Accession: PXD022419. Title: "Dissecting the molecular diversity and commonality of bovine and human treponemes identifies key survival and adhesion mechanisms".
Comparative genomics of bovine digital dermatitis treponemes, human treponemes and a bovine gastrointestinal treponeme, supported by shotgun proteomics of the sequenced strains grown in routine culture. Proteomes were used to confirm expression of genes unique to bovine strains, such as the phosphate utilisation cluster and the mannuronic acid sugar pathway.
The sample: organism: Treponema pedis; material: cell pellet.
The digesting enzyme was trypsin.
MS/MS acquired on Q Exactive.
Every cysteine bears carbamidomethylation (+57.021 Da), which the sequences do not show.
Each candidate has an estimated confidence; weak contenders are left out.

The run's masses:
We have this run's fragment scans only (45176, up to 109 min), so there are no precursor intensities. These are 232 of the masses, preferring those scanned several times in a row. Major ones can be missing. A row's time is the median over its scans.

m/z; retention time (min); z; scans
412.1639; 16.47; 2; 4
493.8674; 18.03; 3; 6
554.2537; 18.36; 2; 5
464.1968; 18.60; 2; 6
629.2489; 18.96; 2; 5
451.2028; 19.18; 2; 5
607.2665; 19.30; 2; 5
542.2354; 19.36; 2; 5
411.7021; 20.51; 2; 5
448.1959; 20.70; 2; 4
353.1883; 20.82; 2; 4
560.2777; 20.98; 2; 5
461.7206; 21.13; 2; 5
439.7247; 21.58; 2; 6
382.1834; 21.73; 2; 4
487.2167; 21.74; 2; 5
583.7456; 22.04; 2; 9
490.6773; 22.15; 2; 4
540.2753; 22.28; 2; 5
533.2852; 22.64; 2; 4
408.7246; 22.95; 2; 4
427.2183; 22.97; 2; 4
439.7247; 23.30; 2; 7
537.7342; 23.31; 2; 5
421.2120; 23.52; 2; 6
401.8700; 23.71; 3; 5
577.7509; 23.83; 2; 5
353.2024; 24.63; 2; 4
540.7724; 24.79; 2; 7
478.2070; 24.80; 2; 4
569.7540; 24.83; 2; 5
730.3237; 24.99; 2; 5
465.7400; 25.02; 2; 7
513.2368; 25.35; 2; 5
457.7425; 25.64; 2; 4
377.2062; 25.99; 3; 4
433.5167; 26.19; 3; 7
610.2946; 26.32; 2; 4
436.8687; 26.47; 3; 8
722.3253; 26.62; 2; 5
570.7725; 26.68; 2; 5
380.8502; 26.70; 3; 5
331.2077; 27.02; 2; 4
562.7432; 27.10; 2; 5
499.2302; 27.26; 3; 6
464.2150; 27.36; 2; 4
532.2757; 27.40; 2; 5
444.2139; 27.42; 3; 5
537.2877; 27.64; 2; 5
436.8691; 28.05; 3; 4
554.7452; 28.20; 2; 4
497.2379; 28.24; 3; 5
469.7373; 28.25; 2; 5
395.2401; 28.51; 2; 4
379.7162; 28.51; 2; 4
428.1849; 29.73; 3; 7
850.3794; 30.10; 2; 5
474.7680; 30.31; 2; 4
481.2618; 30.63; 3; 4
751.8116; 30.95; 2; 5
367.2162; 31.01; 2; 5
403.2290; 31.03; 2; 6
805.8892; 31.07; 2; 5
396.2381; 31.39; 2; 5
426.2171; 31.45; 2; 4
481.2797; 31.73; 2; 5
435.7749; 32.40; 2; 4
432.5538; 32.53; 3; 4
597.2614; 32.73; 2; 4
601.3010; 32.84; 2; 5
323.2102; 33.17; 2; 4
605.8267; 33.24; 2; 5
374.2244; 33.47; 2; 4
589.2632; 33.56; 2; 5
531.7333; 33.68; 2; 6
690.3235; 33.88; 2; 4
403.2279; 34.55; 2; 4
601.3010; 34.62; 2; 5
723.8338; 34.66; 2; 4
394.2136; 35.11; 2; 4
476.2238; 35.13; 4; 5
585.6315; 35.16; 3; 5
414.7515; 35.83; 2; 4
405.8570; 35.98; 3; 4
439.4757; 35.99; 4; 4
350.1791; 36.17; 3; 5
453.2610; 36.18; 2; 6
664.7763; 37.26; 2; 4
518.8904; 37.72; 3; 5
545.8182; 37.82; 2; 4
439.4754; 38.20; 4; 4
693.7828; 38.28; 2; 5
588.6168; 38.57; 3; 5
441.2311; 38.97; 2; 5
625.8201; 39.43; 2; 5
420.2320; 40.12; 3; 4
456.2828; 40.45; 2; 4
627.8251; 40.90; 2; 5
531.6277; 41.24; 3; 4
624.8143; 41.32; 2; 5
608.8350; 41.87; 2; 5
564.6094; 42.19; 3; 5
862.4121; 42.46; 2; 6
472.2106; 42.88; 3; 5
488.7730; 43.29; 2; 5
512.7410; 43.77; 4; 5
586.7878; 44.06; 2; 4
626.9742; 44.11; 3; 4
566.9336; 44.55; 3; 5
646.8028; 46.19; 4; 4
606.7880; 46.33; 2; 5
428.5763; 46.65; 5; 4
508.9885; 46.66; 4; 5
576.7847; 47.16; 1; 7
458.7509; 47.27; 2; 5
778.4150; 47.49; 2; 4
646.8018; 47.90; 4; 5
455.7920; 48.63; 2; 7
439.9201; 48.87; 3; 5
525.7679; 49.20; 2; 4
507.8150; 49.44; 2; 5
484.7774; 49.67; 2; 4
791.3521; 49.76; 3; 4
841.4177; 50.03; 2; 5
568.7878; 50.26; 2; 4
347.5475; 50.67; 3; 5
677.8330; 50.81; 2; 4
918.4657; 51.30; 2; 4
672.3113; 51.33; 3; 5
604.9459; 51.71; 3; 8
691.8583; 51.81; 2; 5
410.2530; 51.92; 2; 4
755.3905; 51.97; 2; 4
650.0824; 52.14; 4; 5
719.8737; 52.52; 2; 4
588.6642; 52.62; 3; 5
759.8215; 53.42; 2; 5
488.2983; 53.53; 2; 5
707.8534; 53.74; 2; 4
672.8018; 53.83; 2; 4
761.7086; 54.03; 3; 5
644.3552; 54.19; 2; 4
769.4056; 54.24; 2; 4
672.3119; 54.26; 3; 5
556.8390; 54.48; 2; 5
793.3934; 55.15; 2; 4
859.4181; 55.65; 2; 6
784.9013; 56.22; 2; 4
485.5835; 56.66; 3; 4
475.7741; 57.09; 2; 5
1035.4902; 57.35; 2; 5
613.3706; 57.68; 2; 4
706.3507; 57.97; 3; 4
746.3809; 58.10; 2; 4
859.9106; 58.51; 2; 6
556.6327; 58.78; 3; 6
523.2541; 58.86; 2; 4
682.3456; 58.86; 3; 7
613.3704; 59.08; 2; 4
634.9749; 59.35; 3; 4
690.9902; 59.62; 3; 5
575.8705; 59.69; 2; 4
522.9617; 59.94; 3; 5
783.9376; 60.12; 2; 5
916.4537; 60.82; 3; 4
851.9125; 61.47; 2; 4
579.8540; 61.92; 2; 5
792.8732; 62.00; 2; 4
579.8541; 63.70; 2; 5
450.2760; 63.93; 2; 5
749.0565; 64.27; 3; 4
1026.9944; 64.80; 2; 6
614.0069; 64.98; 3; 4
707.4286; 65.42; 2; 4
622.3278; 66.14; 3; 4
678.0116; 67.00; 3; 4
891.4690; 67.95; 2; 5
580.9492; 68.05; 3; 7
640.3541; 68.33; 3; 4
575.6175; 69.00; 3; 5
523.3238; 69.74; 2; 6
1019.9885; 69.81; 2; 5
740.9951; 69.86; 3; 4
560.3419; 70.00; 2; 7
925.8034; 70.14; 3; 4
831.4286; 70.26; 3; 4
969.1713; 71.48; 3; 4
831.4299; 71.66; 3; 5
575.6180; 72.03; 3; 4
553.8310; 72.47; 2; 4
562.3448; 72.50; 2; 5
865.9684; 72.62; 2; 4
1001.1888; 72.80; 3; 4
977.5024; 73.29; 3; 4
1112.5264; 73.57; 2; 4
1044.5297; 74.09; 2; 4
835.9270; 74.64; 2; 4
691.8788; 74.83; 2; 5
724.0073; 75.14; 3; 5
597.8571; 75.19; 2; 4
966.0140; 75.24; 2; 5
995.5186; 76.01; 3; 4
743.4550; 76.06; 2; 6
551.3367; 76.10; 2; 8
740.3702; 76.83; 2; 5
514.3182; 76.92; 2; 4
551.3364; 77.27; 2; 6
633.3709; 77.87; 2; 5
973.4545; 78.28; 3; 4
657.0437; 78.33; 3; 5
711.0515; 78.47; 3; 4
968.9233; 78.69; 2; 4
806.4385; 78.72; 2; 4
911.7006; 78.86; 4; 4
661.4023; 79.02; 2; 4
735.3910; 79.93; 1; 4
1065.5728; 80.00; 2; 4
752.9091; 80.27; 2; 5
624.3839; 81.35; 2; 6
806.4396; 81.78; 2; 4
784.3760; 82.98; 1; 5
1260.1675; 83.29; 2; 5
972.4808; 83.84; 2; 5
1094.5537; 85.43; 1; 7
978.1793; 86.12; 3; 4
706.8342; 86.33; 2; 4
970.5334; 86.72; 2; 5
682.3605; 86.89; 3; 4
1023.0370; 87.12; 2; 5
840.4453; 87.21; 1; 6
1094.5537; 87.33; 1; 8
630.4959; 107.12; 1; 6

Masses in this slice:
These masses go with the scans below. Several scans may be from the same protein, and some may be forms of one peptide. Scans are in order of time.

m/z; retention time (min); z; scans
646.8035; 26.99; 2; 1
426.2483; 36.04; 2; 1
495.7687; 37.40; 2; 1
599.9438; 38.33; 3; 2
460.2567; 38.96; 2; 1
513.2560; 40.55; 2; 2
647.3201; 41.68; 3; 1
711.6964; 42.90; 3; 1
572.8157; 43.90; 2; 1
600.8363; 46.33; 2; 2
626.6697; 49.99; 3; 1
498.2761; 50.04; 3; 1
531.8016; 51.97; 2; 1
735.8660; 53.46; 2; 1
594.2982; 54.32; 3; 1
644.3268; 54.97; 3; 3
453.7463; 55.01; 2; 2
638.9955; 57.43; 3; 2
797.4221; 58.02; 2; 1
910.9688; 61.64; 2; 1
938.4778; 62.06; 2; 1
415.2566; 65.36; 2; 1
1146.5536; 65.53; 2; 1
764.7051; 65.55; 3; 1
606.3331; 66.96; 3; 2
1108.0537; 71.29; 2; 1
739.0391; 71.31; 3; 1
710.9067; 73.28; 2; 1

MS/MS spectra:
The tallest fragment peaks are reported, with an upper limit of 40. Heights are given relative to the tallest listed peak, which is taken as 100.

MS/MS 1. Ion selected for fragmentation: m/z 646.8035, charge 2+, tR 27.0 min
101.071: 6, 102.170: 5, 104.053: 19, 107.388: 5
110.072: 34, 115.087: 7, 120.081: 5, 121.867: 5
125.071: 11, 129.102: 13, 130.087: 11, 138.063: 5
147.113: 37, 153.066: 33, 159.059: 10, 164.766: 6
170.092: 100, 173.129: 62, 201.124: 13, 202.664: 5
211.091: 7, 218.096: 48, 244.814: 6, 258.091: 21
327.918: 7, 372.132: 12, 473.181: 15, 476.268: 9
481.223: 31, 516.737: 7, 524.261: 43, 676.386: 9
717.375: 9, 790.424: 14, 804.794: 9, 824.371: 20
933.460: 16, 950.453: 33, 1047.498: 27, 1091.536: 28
Rank 1: NMPCNTVETVK
Probability correct: 99%
Also possible: none close
From: TatD family hydrolase (TPE_0558, S6A817, Treponema pedis)
Peak assignments: a2 218.10 | y9²⁺ 524.26 | y1 147.11 | y8 950.45 | y9 1047.50 | imm M 104.05 | int PCNT 473.18 | y7 790.42 | y1-H2O 129.10 | int PCN 372.13 | y1-NH3 130.09 | y4 476.27 | y6 676.39

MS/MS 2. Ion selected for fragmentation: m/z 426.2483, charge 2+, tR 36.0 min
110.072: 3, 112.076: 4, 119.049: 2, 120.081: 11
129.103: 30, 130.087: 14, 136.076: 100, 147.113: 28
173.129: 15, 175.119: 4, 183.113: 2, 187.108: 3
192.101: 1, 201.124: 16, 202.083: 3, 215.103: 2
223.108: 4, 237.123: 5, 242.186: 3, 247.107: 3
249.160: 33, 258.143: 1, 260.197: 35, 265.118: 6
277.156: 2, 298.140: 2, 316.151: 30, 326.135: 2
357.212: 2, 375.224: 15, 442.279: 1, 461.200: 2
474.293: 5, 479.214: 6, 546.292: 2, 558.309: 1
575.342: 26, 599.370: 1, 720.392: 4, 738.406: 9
Rank 1: LYTVDLK
Probability correct: 99%
Also possible: none close
From: UDP-glucose 4-epimerase (galE, S5ZXG7, Treponema pedis)
Peak assignments: imm Y 136.08 | y2 260.20 | a2 249.16 | int TVD 316.15 | y1-H2O 129.10 | y1 147.11 | y5 575.34 | int TV 201.12 | y3 375.22 | int TV-CO 173.13 | y1-NH3 130.09 | y6 738.41 | int YTVD 479.21 | int YT 265.12 | int YT-CO 237.12 | y4 474.29 | y6-H2O 720.39 | y2-H2O 242.19 | int YT-H2O 247.11 | int VD-CO 187.11 | b2 277.16 | int TV-H2O 183.11 | y3-H2O 357.21 | int VD 215.10 | int TVD-H2O 298.14 | y5-NH3 558.31

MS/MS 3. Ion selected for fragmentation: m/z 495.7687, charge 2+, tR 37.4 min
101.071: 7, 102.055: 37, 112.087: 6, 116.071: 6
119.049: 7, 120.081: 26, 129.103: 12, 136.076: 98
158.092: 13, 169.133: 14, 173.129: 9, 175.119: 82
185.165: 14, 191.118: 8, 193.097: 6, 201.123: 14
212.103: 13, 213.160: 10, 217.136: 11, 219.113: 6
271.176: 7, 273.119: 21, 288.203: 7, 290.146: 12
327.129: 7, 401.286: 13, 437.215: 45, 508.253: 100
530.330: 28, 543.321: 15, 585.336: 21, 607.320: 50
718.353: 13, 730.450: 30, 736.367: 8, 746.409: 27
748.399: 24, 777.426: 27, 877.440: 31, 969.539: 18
Rank 1: IMSEEILR
Probability correct: 95%
Also possible: none close
From: UDP-glucose 4-epimerase (galE, S5ZXG7, Treponema pedis)
Peak assignments: y1 175.12 | imm E 102.06 | y7 877.44 | y4 530.33 | y6 746.41 | y3 401.29 | y1-NH3 158.09 | a2 217.14 | y2-NH3 271.18 | y2 288.20 | imm R-NH3 112.09
Likely co-fragmented peptide: KLQASGYEVAFDR [z=3] - y2 290.15 | y3 437.22 | y4 508.25 | b6 585.34 | y5 607.32 | y6 736.37 | b7 748.40

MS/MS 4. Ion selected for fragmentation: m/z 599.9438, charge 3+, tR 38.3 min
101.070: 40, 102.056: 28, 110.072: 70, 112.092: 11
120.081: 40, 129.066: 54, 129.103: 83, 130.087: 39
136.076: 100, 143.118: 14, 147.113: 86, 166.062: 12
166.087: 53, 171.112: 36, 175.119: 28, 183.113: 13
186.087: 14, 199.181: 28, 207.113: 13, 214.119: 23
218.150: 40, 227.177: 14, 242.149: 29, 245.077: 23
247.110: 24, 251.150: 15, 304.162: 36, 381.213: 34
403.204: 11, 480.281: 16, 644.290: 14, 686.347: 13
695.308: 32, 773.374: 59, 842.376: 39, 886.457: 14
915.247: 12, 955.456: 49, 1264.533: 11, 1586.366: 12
Rank 1: AGGVLHCYSEDEVYAK
Probability correct: 90%
Also possible: none close
From: TatD family hydrolase (TPE_0558, S6A817, Treponema pedis)
Peak assignments: imm Y 136.08 | y1 147.11 | y1-H2O 129.10 | imm H 110.07 | b2 129.07 | y2 218.15 | a2 101.07 | y1-NH3 130.09 | y3 381.21 | imm E 102.06 | int GGV 214.12 | y4 480.28 | b3 186.09
Likely co-fragmented peptide: VAAALSGLPDER [z=2] - b2 171.11 | y1 175.12 | b3 242.15 | y2 304.16 | y6 686.35 | y7 773.37 | y8 886.46

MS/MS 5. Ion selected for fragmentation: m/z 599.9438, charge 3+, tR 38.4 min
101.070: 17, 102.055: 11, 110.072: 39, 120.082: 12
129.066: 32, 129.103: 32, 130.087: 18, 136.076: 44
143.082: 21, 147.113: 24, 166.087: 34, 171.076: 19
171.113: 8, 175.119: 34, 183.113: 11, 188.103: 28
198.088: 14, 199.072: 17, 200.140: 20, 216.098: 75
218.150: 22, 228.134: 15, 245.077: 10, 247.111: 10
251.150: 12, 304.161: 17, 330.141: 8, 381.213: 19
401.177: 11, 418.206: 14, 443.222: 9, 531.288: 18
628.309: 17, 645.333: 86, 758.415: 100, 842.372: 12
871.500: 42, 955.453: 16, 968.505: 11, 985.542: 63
Same precursor as scan 4 and at about the same time. Shared peaks include scan 4's b2, y1, y2 and y3.
Rank 1: AGGVLHCYSEDEVYAK
Probability correct: 90%
Also possible: none close
From: TatD family hydrolase (TPE_0558, S6A817, Treponema pedis)
Peak assignments: imm Y 136.08 | imm H 110.07 | b2 129.07 | y1-H2O 129.10 | y1 147.11 | y2 218.15 | y2-H2O 200.14 | y3 381.21 | y1-NH3 130.09 | a2 101.07 | imm E 102.06
Likely co-fragmented peptide: NTNLLNLNER [z=2] - y1 175.12 | b2 216.10 | y2 304.16 | b3 330.14 | y3 418.21 | b4 443.22 | y4 531.29 | y5 645.33 | y6 758.42 | y7 871.50 | y8 985.54

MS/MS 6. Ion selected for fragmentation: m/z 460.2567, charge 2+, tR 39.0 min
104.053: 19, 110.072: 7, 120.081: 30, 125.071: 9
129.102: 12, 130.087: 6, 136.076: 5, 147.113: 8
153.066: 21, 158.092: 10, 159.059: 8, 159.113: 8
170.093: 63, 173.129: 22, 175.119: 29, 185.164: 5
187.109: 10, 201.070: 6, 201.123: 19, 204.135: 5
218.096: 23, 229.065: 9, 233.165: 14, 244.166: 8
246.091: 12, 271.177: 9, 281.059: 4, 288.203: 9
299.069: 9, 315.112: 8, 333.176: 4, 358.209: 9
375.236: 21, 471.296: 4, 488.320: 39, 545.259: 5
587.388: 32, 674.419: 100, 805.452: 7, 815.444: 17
Rank 1: NMSVISLR
Probability correct: 98%
Also possible: none close
From: UDP-glucose 4-epimerase (galE, S5ZXG7, Treponema pedis)
Peak assignments: y6 674.42 | y4 488.32 | y5 587.39 | y1 175.12 | a2 218.10 | int IS-CO 173.13 | y3 375.24 | int IS 201.12 | imm M 104.05 | b2 246.09 | y1-NH3 158.09 | int SV 187.11 | y3-NH3 358.21 | y2-NH3 271.18 | y2 288.20 | b2-NH3 229.07 | int SV-CO 159.11 | b3-H2O 315.11 | y4-NH3 471.30

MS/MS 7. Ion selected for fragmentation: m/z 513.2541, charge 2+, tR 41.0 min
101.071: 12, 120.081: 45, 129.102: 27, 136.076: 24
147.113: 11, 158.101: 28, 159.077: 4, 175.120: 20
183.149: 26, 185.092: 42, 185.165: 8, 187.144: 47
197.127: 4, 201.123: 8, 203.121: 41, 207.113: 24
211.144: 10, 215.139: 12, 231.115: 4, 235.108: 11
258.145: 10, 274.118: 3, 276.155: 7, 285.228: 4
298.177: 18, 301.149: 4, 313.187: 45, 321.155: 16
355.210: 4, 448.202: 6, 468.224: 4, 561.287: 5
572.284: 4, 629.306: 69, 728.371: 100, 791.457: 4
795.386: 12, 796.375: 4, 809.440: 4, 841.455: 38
Rank 1: MVSFLGDEK
Probability correct: 99%
Also possible: none close
From: a variant or close relative of Signal recognition particle protein (ffh, A0AA87NNP4, Treponema medium)
Peak assignments: imm F 120.08 | a2 203.12 | y1-H2O 129.10 | y7 795.39 | y1 147.11 | y2-H2O 258.15 | y2 276.16 | y4 448.20 | y5 561.29 | b2 231.12
Likely co-fragmented peptide: SPIVGSFYR [z=2] - y1 175.12 | b2 185.09 | b3 298.18 | y4 572.28 | y5 629.31 | y6 728.37 | y7 841.46

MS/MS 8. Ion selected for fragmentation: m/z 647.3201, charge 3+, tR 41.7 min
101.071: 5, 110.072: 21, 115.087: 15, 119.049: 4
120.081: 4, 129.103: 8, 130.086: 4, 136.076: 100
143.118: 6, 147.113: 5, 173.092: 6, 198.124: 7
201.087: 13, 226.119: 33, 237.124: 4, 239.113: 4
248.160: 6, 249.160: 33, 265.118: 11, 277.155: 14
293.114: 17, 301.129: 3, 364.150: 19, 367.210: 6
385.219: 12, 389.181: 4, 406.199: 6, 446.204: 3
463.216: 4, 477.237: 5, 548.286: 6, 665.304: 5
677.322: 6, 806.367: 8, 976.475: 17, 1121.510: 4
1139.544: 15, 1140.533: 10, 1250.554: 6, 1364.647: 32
Rank 1: IYEAVPQYGLEEYHTK
Probability correct: 99%
Also possible: none close
From: Ribosomal silencing factor RsfS (rsfS, S5ZVI1, Treponema pedis)
Peak assignments: imm Y 136.08 | int PQ 226.12 | a2 249.16 | y11 1364.65 | imm H 110.07 | int YEA 364.15 | int YE 293.11 | y8 976.48 | y9 1139.54 | b2 277.16 | int EA 201.09 | y3 385.22 | int YE-CO 265.12 | y1-H2O 129.10 | y6 806.37 | int PQ-CO 198.12 | y2 248.16 | int EA-CO 173.09 | b3 406.20 | y4 548.29 | y5 677.32 | y3-H2O 367.21 | y10-NH3 1250.55 | b4 477.24 | y1 147.11 | imm Q 101.07 | int HT 239.11 | int YEAV 463.22 | int PQY 389.18 | y1-NH3 130.09 | int YH 301.13 | int PQYG 446.20

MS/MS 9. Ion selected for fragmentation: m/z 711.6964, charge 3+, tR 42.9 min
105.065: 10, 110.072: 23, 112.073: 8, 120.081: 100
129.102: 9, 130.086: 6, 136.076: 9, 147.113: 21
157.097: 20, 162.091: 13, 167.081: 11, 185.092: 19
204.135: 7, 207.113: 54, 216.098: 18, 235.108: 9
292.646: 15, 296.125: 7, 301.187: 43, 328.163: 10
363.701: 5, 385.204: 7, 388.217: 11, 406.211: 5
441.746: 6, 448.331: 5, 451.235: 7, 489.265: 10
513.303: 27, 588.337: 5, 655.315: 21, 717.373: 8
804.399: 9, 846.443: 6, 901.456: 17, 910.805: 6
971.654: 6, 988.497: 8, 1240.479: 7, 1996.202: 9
Rank 1: FSPSVYHAVGVSPSEVTSPGK selected as M+1
Probability correct: 98%
Also possible: none close
From: TatD family hydrolase (TPE_0558, S6A817, Treponema pedis)
Peak assignments: imm F 120.08 | a2 207.11 | y3 301.19 | imm H 110.07 | y1 147.11 | int PSVYHA 655.32 | int VG 157.10 | int SP 185.09 | y9 901.46 | y4 388.22 | int SP-H2O 167.08 | y5 489.27 | imm Y 136.08 | b2 235.11 | y1-H2O 129.10 | y8 804.40 | b9 988.50 | y7 717.37 | y9²⁺ 451.24 | y2 204.14 | y1-NH3 130.09 | y6 588.34

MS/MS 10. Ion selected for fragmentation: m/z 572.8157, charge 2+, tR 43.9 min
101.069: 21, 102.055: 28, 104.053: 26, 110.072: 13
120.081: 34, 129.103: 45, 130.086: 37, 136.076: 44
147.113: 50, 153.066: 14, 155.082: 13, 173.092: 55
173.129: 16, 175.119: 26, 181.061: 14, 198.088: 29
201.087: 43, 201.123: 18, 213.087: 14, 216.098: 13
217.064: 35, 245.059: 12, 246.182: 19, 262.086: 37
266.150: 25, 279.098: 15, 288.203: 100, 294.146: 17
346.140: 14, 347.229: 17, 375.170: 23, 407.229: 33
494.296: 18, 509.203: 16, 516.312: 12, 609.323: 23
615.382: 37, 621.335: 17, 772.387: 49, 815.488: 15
Rank 1: AEETVVLDLR
Probability correct: 99%
Also possible: none close
From: Ribosomal silencing factor RsfS (rsfS, S5ZVI1, Treponema pedis)
Peak assignments: y2 288.20 | a2 173.09 | b2 201.09 | y5 615.38 | imm E 102.06 | y1 175.12 | y4 516.31
Likely co-fragmented peptide: M(ox)NIYDFTVK [z=2] - y1 147.11 | y2 246.18 | b2 262.09 | y3 347.23 | b3 375.17 | y4 494.30 | y5 609.32 | y6 772.39

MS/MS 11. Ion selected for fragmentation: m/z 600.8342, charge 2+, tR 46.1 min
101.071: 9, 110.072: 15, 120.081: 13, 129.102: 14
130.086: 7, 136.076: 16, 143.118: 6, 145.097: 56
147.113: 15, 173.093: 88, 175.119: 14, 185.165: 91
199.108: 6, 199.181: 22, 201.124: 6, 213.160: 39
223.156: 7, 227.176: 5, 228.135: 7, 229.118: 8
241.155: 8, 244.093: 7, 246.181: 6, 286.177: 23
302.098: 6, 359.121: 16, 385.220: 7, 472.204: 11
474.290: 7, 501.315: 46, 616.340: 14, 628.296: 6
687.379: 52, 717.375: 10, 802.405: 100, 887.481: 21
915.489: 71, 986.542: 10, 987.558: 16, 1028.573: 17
Rank 1: TALLDADVNLR
Probability correct: 99%
Also possible: none close
From: a variant or close relative of Signal recognition particle protein (ffh, A0AA87NNP4, Treponema medium)
Peak assignments: y7 802.41 | b2 173.09 | y8 915.49 | a2 145.10 | y6 687.38 | y4 501.32 | b3 286.18 | int LL-CO 199.18 | y9 1028.57 | y5 616.34 | y1 175.12 | int LD 229.12 | y3-NH3 385.22 | int NL 228.14 | int LD-CO 201.12 | int DAD 302.10 | int LL 227.18

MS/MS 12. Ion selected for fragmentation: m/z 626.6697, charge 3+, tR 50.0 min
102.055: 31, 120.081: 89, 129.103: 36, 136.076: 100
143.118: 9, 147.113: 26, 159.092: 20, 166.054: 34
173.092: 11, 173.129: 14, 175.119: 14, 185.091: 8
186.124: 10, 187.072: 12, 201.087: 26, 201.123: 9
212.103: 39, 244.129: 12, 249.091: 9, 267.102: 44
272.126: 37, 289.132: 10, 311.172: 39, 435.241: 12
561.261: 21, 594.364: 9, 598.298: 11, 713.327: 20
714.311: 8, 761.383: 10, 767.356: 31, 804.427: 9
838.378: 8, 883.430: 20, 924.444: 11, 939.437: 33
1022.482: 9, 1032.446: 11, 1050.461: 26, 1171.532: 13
Rank 1: LPNVVALGETGLDYCKK selected as M+1
Probability correct: 90%
Also possible: none close
From: TatD family hydrolase (TPE_0558, S6A817, Treponema pedis)
Peak assignments: imm Y 136.08 | int PNV 311.17 | y1-H2O 129.10 | imm E 102.06 | y1 147.11 | y7 883.43 | y5 713.33 | y3 435.24 | y4 598.30 | b6 594.36

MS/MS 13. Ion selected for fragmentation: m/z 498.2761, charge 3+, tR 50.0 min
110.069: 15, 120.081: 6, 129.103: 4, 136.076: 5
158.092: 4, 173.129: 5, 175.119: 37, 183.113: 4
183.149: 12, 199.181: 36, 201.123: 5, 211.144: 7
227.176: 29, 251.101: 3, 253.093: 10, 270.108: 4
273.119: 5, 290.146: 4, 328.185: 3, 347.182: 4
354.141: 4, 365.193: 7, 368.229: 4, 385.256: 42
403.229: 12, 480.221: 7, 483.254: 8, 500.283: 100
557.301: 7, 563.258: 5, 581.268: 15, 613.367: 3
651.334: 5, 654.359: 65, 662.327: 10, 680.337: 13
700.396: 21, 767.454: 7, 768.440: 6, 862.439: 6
Rank 1: NLHDTVLSLPLDR
Probability correct: 99%
Also possible: none close
From: TatD family hydrolase (TPE_0558, S6A817, Treponema pedis)
Peak assignments: y4 500.28 | y1 175.12 | y6 700.40 | imm H 110.07 | b5 581.27 | b6 680.34 | y3 403.23 | int LP-CO 183.15 | b6-H2O 662.33 | int HD 253.09 | y4-NH3 483.25 | int LP 211.14 | b4 480.22 | b3 365.19 | b8-H2O 862.44 | b5-H2O 563.26 | int TV 201.12 | y2-NH3 273.12 | int TV-CO 173.13 | y2 290.15 | int HDT 354.14 | y1-NH3 158.09 | b3-H2O 347.18 | int TV-H2O 183.11 | y5 613.37

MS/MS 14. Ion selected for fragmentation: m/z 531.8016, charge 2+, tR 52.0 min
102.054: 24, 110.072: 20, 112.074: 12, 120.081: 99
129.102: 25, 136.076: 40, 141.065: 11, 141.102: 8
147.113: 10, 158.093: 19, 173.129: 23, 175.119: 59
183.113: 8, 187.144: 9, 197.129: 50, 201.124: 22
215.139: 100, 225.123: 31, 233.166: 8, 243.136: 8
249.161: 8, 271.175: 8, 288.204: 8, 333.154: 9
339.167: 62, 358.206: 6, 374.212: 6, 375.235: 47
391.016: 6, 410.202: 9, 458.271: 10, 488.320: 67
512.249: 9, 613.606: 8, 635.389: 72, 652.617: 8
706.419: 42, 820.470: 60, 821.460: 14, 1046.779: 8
Rank 1: ELNAFLSIR
Probability correct: 99%
Also possible: none close
From: Tetratricopeptide repeat protein (TPE_1562, S5ZNB5, Treponema pedis)
Peak assignments: a2 215.14 | imm F 120.08 | y5 635.39 | y4 488.32 | b3-H2O 339.17 | y7 820.47 | y1 175.12 | y3 375.24 | y6 706.42 | b2-H2O 225.12 | a1 102.05 | int LS-CO 173.13 | int LS 201.12 | y1-NH3 158.09 | y8-H2O²⁺ 458.27 | int NAF 333.15 | b4-H2O 410.20 | b2 243.14 | int LS-H2O 183.11 | y2-NH3 271.18 | y2 288.20 | y3-NH3 358.21

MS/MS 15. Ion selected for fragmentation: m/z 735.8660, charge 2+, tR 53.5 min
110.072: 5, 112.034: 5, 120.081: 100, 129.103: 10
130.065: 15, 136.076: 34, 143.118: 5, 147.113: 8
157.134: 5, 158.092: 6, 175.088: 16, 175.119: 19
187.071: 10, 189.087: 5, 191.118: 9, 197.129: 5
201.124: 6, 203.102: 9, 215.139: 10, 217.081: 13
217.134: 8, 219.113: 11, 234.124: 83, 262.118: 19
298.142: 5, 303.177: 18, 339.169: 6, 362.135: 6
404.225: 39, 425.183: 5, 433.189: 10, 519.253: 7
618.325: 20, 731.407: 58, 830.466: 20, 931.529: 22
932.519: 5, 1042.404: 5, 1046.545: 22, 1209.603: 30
Rank 1: NFYDTVIVDTAGR
Probability correct: 99%
Also possible: none close
From: a variant or close relative of Signal recognition particle protein (ffh, A0AA87NNP4, Treponema medium)
Peak assignments: imm F 120.08 | a2 234.12 | y7 731.41 | y4 404.23 | imm Y 136.08 | y11 1209.60 | y10 1046.55 | y9 931.53 | y6 618.33 | y8 830.47 | b2 262.12 | y1 175.12 | y3 303.18 | int DT 217.08 | y5 519.25 | y1-NH3 158.09 | int TV 201.12 | b3 425.18 | int DT-CO 189.09

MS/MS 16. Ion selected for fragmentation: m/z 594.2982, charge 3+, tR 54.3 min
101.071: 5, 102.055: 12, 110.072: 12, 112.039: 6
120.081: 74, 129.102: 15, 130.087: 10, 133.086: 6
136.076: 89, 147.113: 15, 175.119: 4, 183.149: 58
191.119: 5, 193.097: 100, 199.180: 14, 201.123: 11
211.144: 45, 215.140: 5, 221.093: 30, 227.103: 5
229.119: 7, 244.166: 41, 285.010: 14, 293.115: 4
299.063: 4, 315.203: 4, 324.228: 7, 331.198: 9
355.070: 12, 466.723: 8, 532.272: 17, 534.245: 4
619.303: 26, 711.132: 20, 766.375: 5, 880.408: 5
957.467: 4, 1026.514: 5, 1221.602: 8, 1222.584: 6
Rank 1: GYEPIILDNFSNSSPK
Probability correct: 99%
Also possible: none close
From: UDP-glucose 4-epimerase (galE, S5ZXG7, Treponema pedis)
Peak assignments: a2 193.10 | imm Y 136.08 | imm F 120.08 | int PI-CO 183.15 | int PI 211.14 | y2 244.17 | b2 221.09 | y6 619.30 | y5 532.27 | y1-H2O 129.10 | y1 147.11 | imm E 102.06 | int LD-CO 201.12 | y1-NH3 130.09 | y3 331.20 | y11 1221.60 | int PII 324.23 | int LD 229.12 | y7 766.38 | y8 880.41 | int EP 227.10 | int YE 293.12

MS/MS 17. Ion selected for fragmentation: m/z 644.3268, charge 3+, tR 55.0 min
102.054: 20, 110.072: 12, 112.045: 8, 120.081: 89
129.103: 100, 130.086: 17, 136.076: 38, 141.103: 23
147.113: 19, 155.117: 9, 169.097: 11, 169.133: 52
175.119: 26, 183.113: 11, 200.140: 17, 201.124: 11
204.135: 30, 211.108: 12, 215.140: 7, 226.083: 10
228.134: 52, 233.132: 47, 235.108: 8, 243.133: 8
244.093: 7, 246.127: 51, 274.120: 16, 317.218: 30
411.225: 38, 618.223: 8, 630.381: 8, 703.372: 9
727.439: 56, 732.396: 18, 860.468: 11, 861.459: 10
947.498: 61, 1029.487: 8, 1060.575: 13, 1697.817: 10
Rank 1: M(ox)IENFDFYKPALELGK
Probability correct: 90%
Also possible: none close
From: Ribosomal silencing factor RsfS (rsfS, S5ZVI1, Treponema pedis)
Peak assignments: y1-H2O 129.10 | imm F 120.08 | y7 727.44 | a2 233.13 | int PALE 411.23 | imm Y 136.08 | y2 204.14 | y3 317.22 | imm E 102.05 | y1 147.11 | y1-NH3 130.09 | y6 630.38

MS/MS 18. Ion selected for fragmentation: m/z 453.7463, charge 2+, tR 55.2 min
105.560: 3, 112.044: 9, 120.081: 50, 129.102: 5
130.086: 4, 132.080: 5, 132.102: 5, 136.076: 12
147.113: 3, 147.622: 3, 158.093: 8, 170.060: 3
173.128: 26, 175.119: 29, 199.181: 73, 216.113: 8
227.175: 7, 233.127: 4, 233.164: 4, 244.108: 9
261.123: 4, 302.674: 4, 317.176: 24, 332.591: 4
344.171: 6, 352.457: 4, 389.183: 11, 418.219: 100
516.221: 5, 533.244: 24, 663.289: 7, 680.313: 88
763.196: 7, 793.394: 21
Rank 1: IIDFGWR
Probability correct: 75%
Also possible: IIFDGWR (confidence 15%)
The peaks leave doubt about the order of one residue pair.
From: MBL fold metallo-hydrolase (FUT82_07205, A0AAE6IT62, Treponema phagedenis), if the peptide is right
Peak assignments (top candidate): y3 418.22 | y5 680.31 | a2 199.18 | imm F 120.08 | y1 175.12 | y6 793.39 | int GW 244.11 | y1-NH3 158.09 | int GW-CO 216.11 | b2 227.18 | y5-NH3 663.29 | y2-NH3 344.17

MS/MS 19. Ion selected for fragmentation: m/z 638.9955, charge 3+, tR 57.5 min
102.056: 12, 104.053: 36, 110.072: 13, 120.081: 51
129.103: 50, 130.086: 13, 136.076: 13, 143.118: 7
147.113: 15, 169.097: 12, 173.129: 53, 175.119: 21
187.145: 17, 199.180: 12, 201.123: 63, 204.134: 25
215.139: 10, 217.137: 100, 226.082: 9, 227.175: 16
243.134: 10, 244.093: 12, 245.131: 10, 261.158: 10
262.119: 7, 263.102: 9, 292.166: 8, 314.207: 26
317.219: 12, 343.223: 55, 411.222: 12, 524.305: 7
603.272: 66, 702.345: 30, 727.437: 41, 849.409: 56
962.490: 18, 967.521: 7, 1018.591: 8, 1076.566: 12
Relative to scan 17, this peptide measures about 15.99 Da lighter. Recurring here: that scan's y1, y2, y3 and y7.
Rank 1: MIENFDFYKPALELGK
Probability correct: 90%
Also possible: none close
From: Ribosomal silencing factor RsfS (rsfS, S5ZVI1, Treponema pedis)
Peak assignments: a2 217.14 | imm F 120.08 | y1-H2O 129.10 | y7 727.44 | imm M 104.05 | y2 204.13 | y1 147.11 | imm Y 136.08 | y1-NH3 130.09 | imm E 102.06 | y3 317.22 | int PALE 411.22 | b2 245.13 | y9 1018.59 | int PALEL 524.31
Likely co-fragmented peptide: SILLFVPESDR [z=2] - y1 175.12 | b2 201.12 | b3 314.21 | y5 603.27 | y6 702.35 | y7 849.41 | y8 962.49

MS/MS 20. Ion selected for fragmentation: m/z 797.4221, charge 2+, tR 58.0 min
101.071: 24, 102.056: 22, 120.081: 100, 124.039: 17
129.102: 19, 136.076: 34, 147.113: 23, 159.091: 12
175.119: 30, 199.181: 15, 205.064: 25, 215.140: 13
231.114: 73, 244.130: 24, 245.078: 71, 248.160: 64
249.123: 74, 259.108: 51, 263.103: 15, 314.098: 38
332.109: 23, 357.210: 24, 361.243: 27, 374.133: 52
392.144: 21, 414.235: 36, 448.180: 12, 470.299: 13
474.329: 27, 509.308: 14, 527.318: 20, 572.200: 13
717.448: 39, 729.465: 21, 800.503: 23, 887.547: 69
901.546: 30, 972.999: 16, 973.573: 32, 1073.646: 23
Rank 1: EFDESVGLSGVILTK
Probability correct: 99%
Also possible: none close
From: a variant or close relative of Signal recognition particle protein (ffh, A0AA87NNP4, Treponema medium)
Peak assignments: imm F 120.08 | a2 249.12 | int DE 245.08 | y9 887.55 | y2 248.16 | b3-H2O 374.13 | b2-H2O 259.11 | y7 717.45 | int DES-H2O 314.10 | y3 361.24 | y4 474.33 | int SVG 244.13 | int SVGL 357.21 | int DES 332.11 | y11 1073.65 | y1 147.11 | a1 102.06 | b3 392.14 | y1-H2O 129.10 | int FD 263.10 | int LT 215.14

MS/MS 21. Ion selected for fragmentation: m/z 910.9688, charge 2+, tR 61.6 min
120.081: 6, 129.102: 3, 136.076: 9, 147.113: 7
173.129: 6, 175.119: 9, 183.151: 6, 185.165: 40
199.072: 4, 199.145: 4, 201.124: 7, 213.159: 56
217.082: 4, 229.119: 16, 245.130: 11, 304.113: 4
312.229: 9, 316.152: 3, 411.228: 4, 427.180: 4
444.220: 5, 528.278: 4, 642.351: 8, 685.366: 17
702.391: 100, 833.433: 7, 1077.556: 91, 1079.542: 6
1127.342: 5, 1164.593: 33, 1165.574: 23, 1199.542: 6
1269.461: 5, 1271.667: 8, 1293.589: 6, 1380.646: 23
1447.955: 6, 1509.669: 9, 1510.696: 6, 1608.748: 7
Rank 1: IVVESESPFMPPSVFR
Probability correct: 99%
Also possible: none close
From: TatD family hydrolase (TPE_0558, S6A817, Treponema pedis)
Peak assignments: y6 702.39 | y9 1077.56 | b2 213.16 | a2 185.17 | y10 1164.59 | y12 1380.65 | y6-NH3 685.37 | int VE 229.12 | int PF 245.13 | y1 175.12 | b3 312.23 | y14 1608.75 | y7 833.43 | int VE-CO 201.12 | imm F 120.08 | int SES 304.11 | int ES 217.08 | int PPSVF 528.28 | int ES-H2O 199.07 | int VV 199.15 | int VES 316.15

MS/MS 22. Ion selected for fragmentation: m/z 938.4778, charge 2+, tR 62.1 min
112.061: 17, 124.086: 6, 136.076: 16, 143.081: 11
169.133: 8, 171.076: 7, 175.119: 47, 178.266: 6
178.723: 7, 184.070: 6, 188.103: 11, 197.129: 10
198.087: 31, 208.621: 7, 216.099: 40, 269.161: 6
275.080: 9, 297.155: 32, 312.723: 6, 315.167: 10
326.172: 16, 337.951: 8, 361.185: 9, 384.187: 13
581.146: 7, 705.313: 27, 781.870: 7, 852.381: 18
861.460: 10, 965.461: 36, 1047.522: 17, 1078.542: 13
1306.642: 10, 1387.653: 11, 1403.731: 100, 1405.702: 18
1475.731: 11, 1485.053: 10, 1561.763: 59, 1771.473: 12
Rank 1: NTVSAPVEILFSGAEADR
Probability correct: 99%
Also possible: none close
From: Tetratricopeptide repeat protein (TPE_1562, S5ZNB5, Treponema pedis)
Peak assignments: y13 1403.73 | y15 1561.76 | y1 175.12 | b2 216.10 | y9 965.46 | b3-H2O 297.16 | b2-H2O 198.09 | y7 705.31 | y8 852.38 | int PVE 326.17 | b4-H2O 384.19 | y10 1078.54 | a2 188.10 | int PV 197.13 | y12 1306.64 | b3 315.17 | y3 361.19 | int PV-CO 169.13

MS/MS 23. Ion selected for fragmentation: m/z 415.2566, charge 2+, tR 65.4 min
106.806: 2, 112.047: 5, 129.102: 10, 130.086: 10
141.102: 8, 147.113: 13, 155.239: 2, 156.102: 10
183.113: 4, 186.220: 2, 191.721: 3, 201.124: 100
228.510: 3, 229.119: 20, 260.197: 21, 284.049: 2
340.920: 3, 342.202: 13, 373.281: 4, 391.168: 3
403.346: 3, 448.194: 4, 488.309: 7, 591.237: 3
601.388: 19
Rank 1: DLLDILK
Probability correct: 99%
Also possible: none close
From: TatD family hydrolase (TPE_0558, S6A817, Treponema pedis)
Peak assignments: a2 201.12 | y2 260.20 | b2 229.12 | y5 601.39 | y1 147.11 | b3 342.20 | y1-H2O 129.10 | y1-NH3 130.09 | y4 488.31 | y3 373.28

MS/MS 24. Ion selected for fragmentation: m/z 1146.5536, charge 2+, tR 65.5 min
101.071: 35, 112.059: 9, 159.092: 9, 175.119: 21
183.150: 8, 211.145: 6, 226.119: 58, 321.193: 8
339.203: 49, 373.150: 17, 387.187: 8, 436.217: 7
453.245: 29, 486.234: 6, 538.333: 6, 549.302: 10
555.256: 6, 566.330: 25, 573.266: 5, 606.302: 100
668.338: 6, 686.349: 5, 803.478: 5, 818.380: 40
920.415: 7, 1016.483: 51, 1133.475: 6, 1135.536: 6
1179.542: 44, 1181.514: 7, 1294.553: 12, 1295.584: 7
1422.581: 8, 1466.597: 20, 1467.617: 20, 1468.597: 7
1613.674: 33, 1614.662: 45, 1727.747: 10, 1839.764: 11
Rank 1: LPQLNIFGDDYPTPDGTCIR
Probability correct: 98%
Also possible: none close
From: UDP-glucose 4-epimerase (galE, S5ZXG7, Treponema pedis)
Peak assignments: y5 606.30 | int PQ 226.12 | y9 1016.48 | b3 339.20 | y10 1179.54 | y7 818.38 | imm Q 101.07 | y14 1613.67 | int PQLN 453.25 | b5 566.33 | y1 175.12 | y11 1294.55 | b5-NH3 549.30 | a2 183.15 | b3-H2O 321.19 | a5 538.33 | b2 211.15

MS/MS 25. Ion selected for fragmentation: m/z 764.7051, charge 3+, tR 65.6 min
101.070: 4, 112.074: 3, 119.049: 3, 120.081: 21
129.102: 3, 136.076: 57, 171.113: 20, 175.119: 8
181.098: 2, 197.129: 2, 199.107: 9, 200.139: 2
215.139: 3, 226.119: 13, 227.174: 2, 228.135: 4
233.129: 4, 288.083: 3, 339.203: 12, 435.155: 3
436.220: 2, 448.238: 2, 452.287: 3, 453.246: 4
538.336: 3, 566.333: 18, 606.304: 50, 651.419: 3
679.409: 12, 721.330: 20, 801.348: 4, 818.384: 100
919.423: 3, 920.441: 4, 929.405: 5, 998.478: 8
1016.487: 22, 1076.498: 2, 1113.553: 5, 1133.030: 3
Same neutral mass as scan 24, in a different charge state and at about the same time. Recurring here: that scan's b3, b5, y1, y5, y7 and y9.
Rank 1: LPQLNIFGDDYPTPDGTCIR
Probability correct: 99%
Also possible: none close
From: UDP-glucose 4-epimerase (galE, S5ZXG7, Treponema pedis)
Peak assignments: y7 818.38 | imm Y 136.08 | y5 606.30 | y9 1016.49 | imm F 120.08 | int PT-CO 171.11 | y6 721.33 | b5 566.33 | int PQ 226.12 | b6 679.41 | b3 339.20 | int PT 199.11 | y9-H2O 998.48 | y1 175.12 | b10 1113.55 | int PQLN 453.25 | imm Q 101.07 | y7-NH3 801.35 | int LN 228.14 | y8 919.42 | b4 452.29 | int GDD 288.08 | a6 651.42 | a5 538.34 | y3 448.24 | int PT-H2O 181.10 | int LN-CO 200.14

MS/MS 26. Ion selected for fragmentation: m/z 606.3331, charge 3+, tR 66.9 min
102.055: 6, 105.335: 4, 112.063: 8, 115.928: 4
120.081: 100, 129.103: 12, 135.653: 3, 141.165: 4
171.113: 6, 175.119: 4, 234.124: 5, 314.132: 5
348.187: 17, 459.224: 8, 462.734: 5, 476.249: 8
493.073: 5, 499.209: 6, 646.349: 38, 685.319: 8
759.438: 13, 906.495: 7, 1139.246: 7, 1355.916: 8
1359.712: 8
Rank 1: GPDTQSVILFLGLQGSGK
Probability correct: 90%
Also possible: none close
From: Signal recognition particle protein (ffh, A0AA87NNP4, Treponema medium)
Peak assignments: imm F 120.08 | y7 646.35 | y4 348.19 | y8 759.44 | y1-H2O 129.10 | y5-NH3 459.22 | b7 685.32 | y5 476.25 | y9 906.50 | b5 499.21 | int LG 171.11 | int PDT 314.13

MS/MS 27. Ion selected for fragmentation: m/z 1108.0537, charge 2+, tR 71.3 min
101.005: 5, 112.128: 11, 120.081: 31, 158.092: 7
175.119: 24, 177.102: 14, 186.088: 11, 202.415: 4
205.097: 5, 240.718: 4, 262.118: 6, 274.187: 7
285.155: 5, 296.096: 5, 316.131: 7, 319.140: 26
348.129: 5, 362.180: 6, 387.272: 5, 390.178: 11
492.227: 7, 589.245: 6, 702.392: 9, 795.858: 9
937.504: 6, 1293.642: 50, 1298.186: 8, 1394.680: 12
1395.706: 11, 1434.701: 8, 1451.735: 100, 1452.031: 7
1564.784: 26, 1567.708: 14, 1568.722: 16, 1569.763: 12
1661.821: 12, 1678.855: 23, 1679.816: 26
Rank 1: GFNAFNLGTGQGYSVWEIVR
Probability correct: 99%
Also possible: none close
From: UDP-glucose 4-epimerase (galE, S5ZXG7, Treponema pedis)
Peak assignments: y13 1451.74 | y11 1293.64 | imm F 120.08 | b3 319.14 | y14 1564.78 | y1 175.12 | y15 1678.86 | a2 177.10 | y15-NH3 1661.82 | int NA 186.09 | b4 390.18 | y5 702.39 | y13-NH3 1434.70 | y1-NH3 158.09 | int WE 316.13 | y2 274.19 | a4 362.18 | int FN 262.12 | y3 387.27 | int NLG 285.16 | b2 205.10

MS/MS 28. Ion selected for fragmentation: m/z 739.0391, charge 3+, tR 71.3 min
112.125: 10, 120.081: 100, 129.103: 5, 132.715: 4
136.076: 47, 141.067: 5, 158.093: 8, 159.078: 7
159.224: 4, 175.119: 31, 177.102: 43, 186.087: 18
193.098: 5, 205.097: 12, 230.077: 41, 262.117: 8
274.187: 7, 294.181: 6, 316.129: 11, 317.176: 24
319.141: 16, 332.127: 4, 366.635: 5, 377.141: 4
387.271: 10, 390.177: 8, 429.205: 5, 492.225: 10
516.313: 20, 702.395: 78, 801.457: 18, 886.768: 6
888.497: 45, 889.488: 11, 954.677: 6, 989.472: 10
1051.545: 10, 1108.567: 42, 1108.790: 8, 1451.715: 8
Same neutral mass as scan 27, in a different charge state and at about the same time. Shared peaks include that scan's b2, b3, b4, y1, y2, y3, y5 and y13.
Rank 1: GFNAFNLGTGQGYSVWEIVR
Probability correct: 99%
Also possible: none close
From: UDP-glucose 4-epimerase (galE, S5ZXG7, Treponema pedis)
Peak assignments: imm F 120.08 | y5 702.40 | imm Y 136.08 | y7 888.50 | a2 177.10 | y9 1108.57 | y1 175.12 | y4 516.31 | int NA 186.09 | y6 801.46 | b3 319.14 | b2 205.10 | int WE 316.13 | y3 387.27 | y8 1051.55 | y13 1451.72 | int FN 262.12 | b4 390.18 | y1-NH3 158.09 | y2 274.19 | int GT 159.08 | int GT-H2O 141.07

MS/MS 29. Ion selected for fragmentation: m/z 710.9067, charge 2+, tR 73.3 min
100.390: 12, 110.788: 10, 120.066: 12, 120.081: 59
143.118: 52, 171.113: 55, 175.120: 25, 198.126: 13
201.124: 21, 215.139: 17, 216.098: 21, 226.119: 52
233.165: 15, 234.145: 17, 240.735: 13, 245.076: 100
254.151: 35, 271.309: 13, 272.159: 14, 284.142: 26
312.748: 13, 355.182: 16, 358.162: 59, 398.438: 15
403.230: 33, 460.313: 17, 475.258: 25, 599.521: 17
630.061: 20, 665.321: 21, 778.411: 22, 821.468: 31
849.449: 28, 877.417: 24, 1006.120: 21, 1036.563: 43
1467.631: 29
Rank 1: GLTLSQFVDLLSK
Probability correct: 90%
Also possible: none close
From: DNA 3'-5' helicase (TPE_0621, S5ZKP1, Treponema pedis)
Peak assignments: imm F 120.08 | b2 171.11 | a2 143.12 | y9 1036.56 | b3-H2O 254.15 | y7 821.47 | int FVDL 475.26 | y2 234.15 | y4 460.31 | b3 272.16
Likely co-fragmented peptide: EDLIPQNTSPWAIFDVER [z=3] - y1 175.12 | b2 245.08 | b3 358.16 | y3 403.23 | y5 665.32 | y6 778.41 | y7 849.45

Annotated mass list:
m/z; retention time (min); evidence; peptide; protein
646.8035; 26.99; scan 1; NMPCNTVETVK; TatD family hydrolase (S6A817)
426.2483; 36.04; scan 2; LYTVDLK; galE
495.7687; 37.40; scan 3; IMSEEILR; galE
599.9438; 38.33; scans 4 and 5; AGGVLHCYSEDEVYAK; TatD family hydrolase (S6A817)
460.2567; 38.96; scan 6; NMSVISLR; galE
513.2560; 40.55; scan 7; MVSFLGDEK; a variant or close relative of ffh
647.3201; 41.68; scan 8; IYEAVPQYGLEEYHTK; rsfS
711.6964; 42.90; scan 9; FSPSVYHAVGVSPSEVTSPGK selected as M+1; TatD family hydrolase (S6A817)
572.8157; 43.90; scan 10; AEETVVLDLR; rsfS
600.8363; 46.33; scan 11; TALLDADVNLR; a variant or close relative of ffh
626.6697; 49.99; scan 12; LPNVVALGETGLDYCKK selected as M+1; TatD family hydrolase (S6A817)
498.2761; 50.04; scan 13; NLHDTVLSLPLDR; TatD family hydrolase (S6A817)
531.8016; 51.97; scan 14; ELNAFLSIR; Tetratricopeptide repeat protein (S5ZNB5)
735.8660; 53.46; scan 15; NFYDTVIVDTAGR; a variant or close relative of ffh
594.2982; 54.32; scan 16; GYEPIILDNFSNSSPK; galE
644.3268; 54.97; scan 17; M(ox)IENFDFYKPALELGK; rsfS
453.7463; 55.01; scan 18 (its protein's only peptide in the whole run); IIDFGWR (uncertain); MBL fold metallo-hydrolase (A0AAE6IT62), if the peptide is right (rests on one peptide)
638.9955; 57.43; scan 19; MIENFDFYKPALELGK; rsfS
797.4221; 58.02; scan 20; EFDESVGLSGVILTK; a variant or close relative of ffh
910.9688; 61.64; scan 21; IVVESESPFMPPSVFR; TatD family hydrolase (S6A817)
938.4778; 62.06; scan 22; NTVSAPVEILFSGAEADR; Tetratricopeptide repeat protein (S5ZNB5)
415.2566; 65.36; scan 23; DLLDILK; TatD family hydrolase (S6A817)
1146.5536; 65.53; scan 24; LPQLNIFGDDYPTPDGTCIR; galE
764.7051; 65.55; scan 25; LPQLNIFGDDYPTPDGTCIR; galE
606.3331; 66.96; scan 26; GPDTQSVILFLGLQGSGK; ffh
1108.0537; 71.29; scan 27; GFNAFNLGTGQGYSVWEIVR; galE
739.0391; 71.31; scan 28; GFNAFNLGTGQGYSVWEIVR; galE
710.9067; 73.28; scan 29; GLTLSQFVDLLSK; DNA 3'-5' helicase (S5ZKP1)

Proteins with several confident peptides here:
- Scans 1, 4, 5, 9, 12, 13, 21 and 23: 7 peptides of TatD family hydrolase (TPE_0558, S6A817, Treponema pedis). These scans cover residues 54-74, 86-102, 137-143, 149-164, 186-214 and 218-228 of its 257 residues.
- Scans 2, 3, 6, 16, 24, 25, 27 and 28: 6 peptides of UDP-glucose 4-epimerase (galE, S5ZXG7, Treponema pedis). These scans cover residues 26-41, 56-62, 155-162, 170-177, 213-232 and 257-276 of its 340 residues.
- Scans 7, 11, 15, 20 and 26: 5 peptides of Signal recognition particle protein (ffh, A0AA87NNP4, Treponema medium) or of its close relatives.
- Scans 8, 10, 17 and 19: 3 peptides of Ribosomal silencing factor RsfS (rsfS, S5ZVI1, Treponema pedis). These scans cover residues 1-16, 23-32 and 59-74 of its 119 residues.
- Scans 14 and 22: 2 peptides of Tetratricopeptide repeat protein (TPE_1562, S5ZNB5, Treponema pedis). These scans cover residues 142-159 and 253-261 of its 321 residues.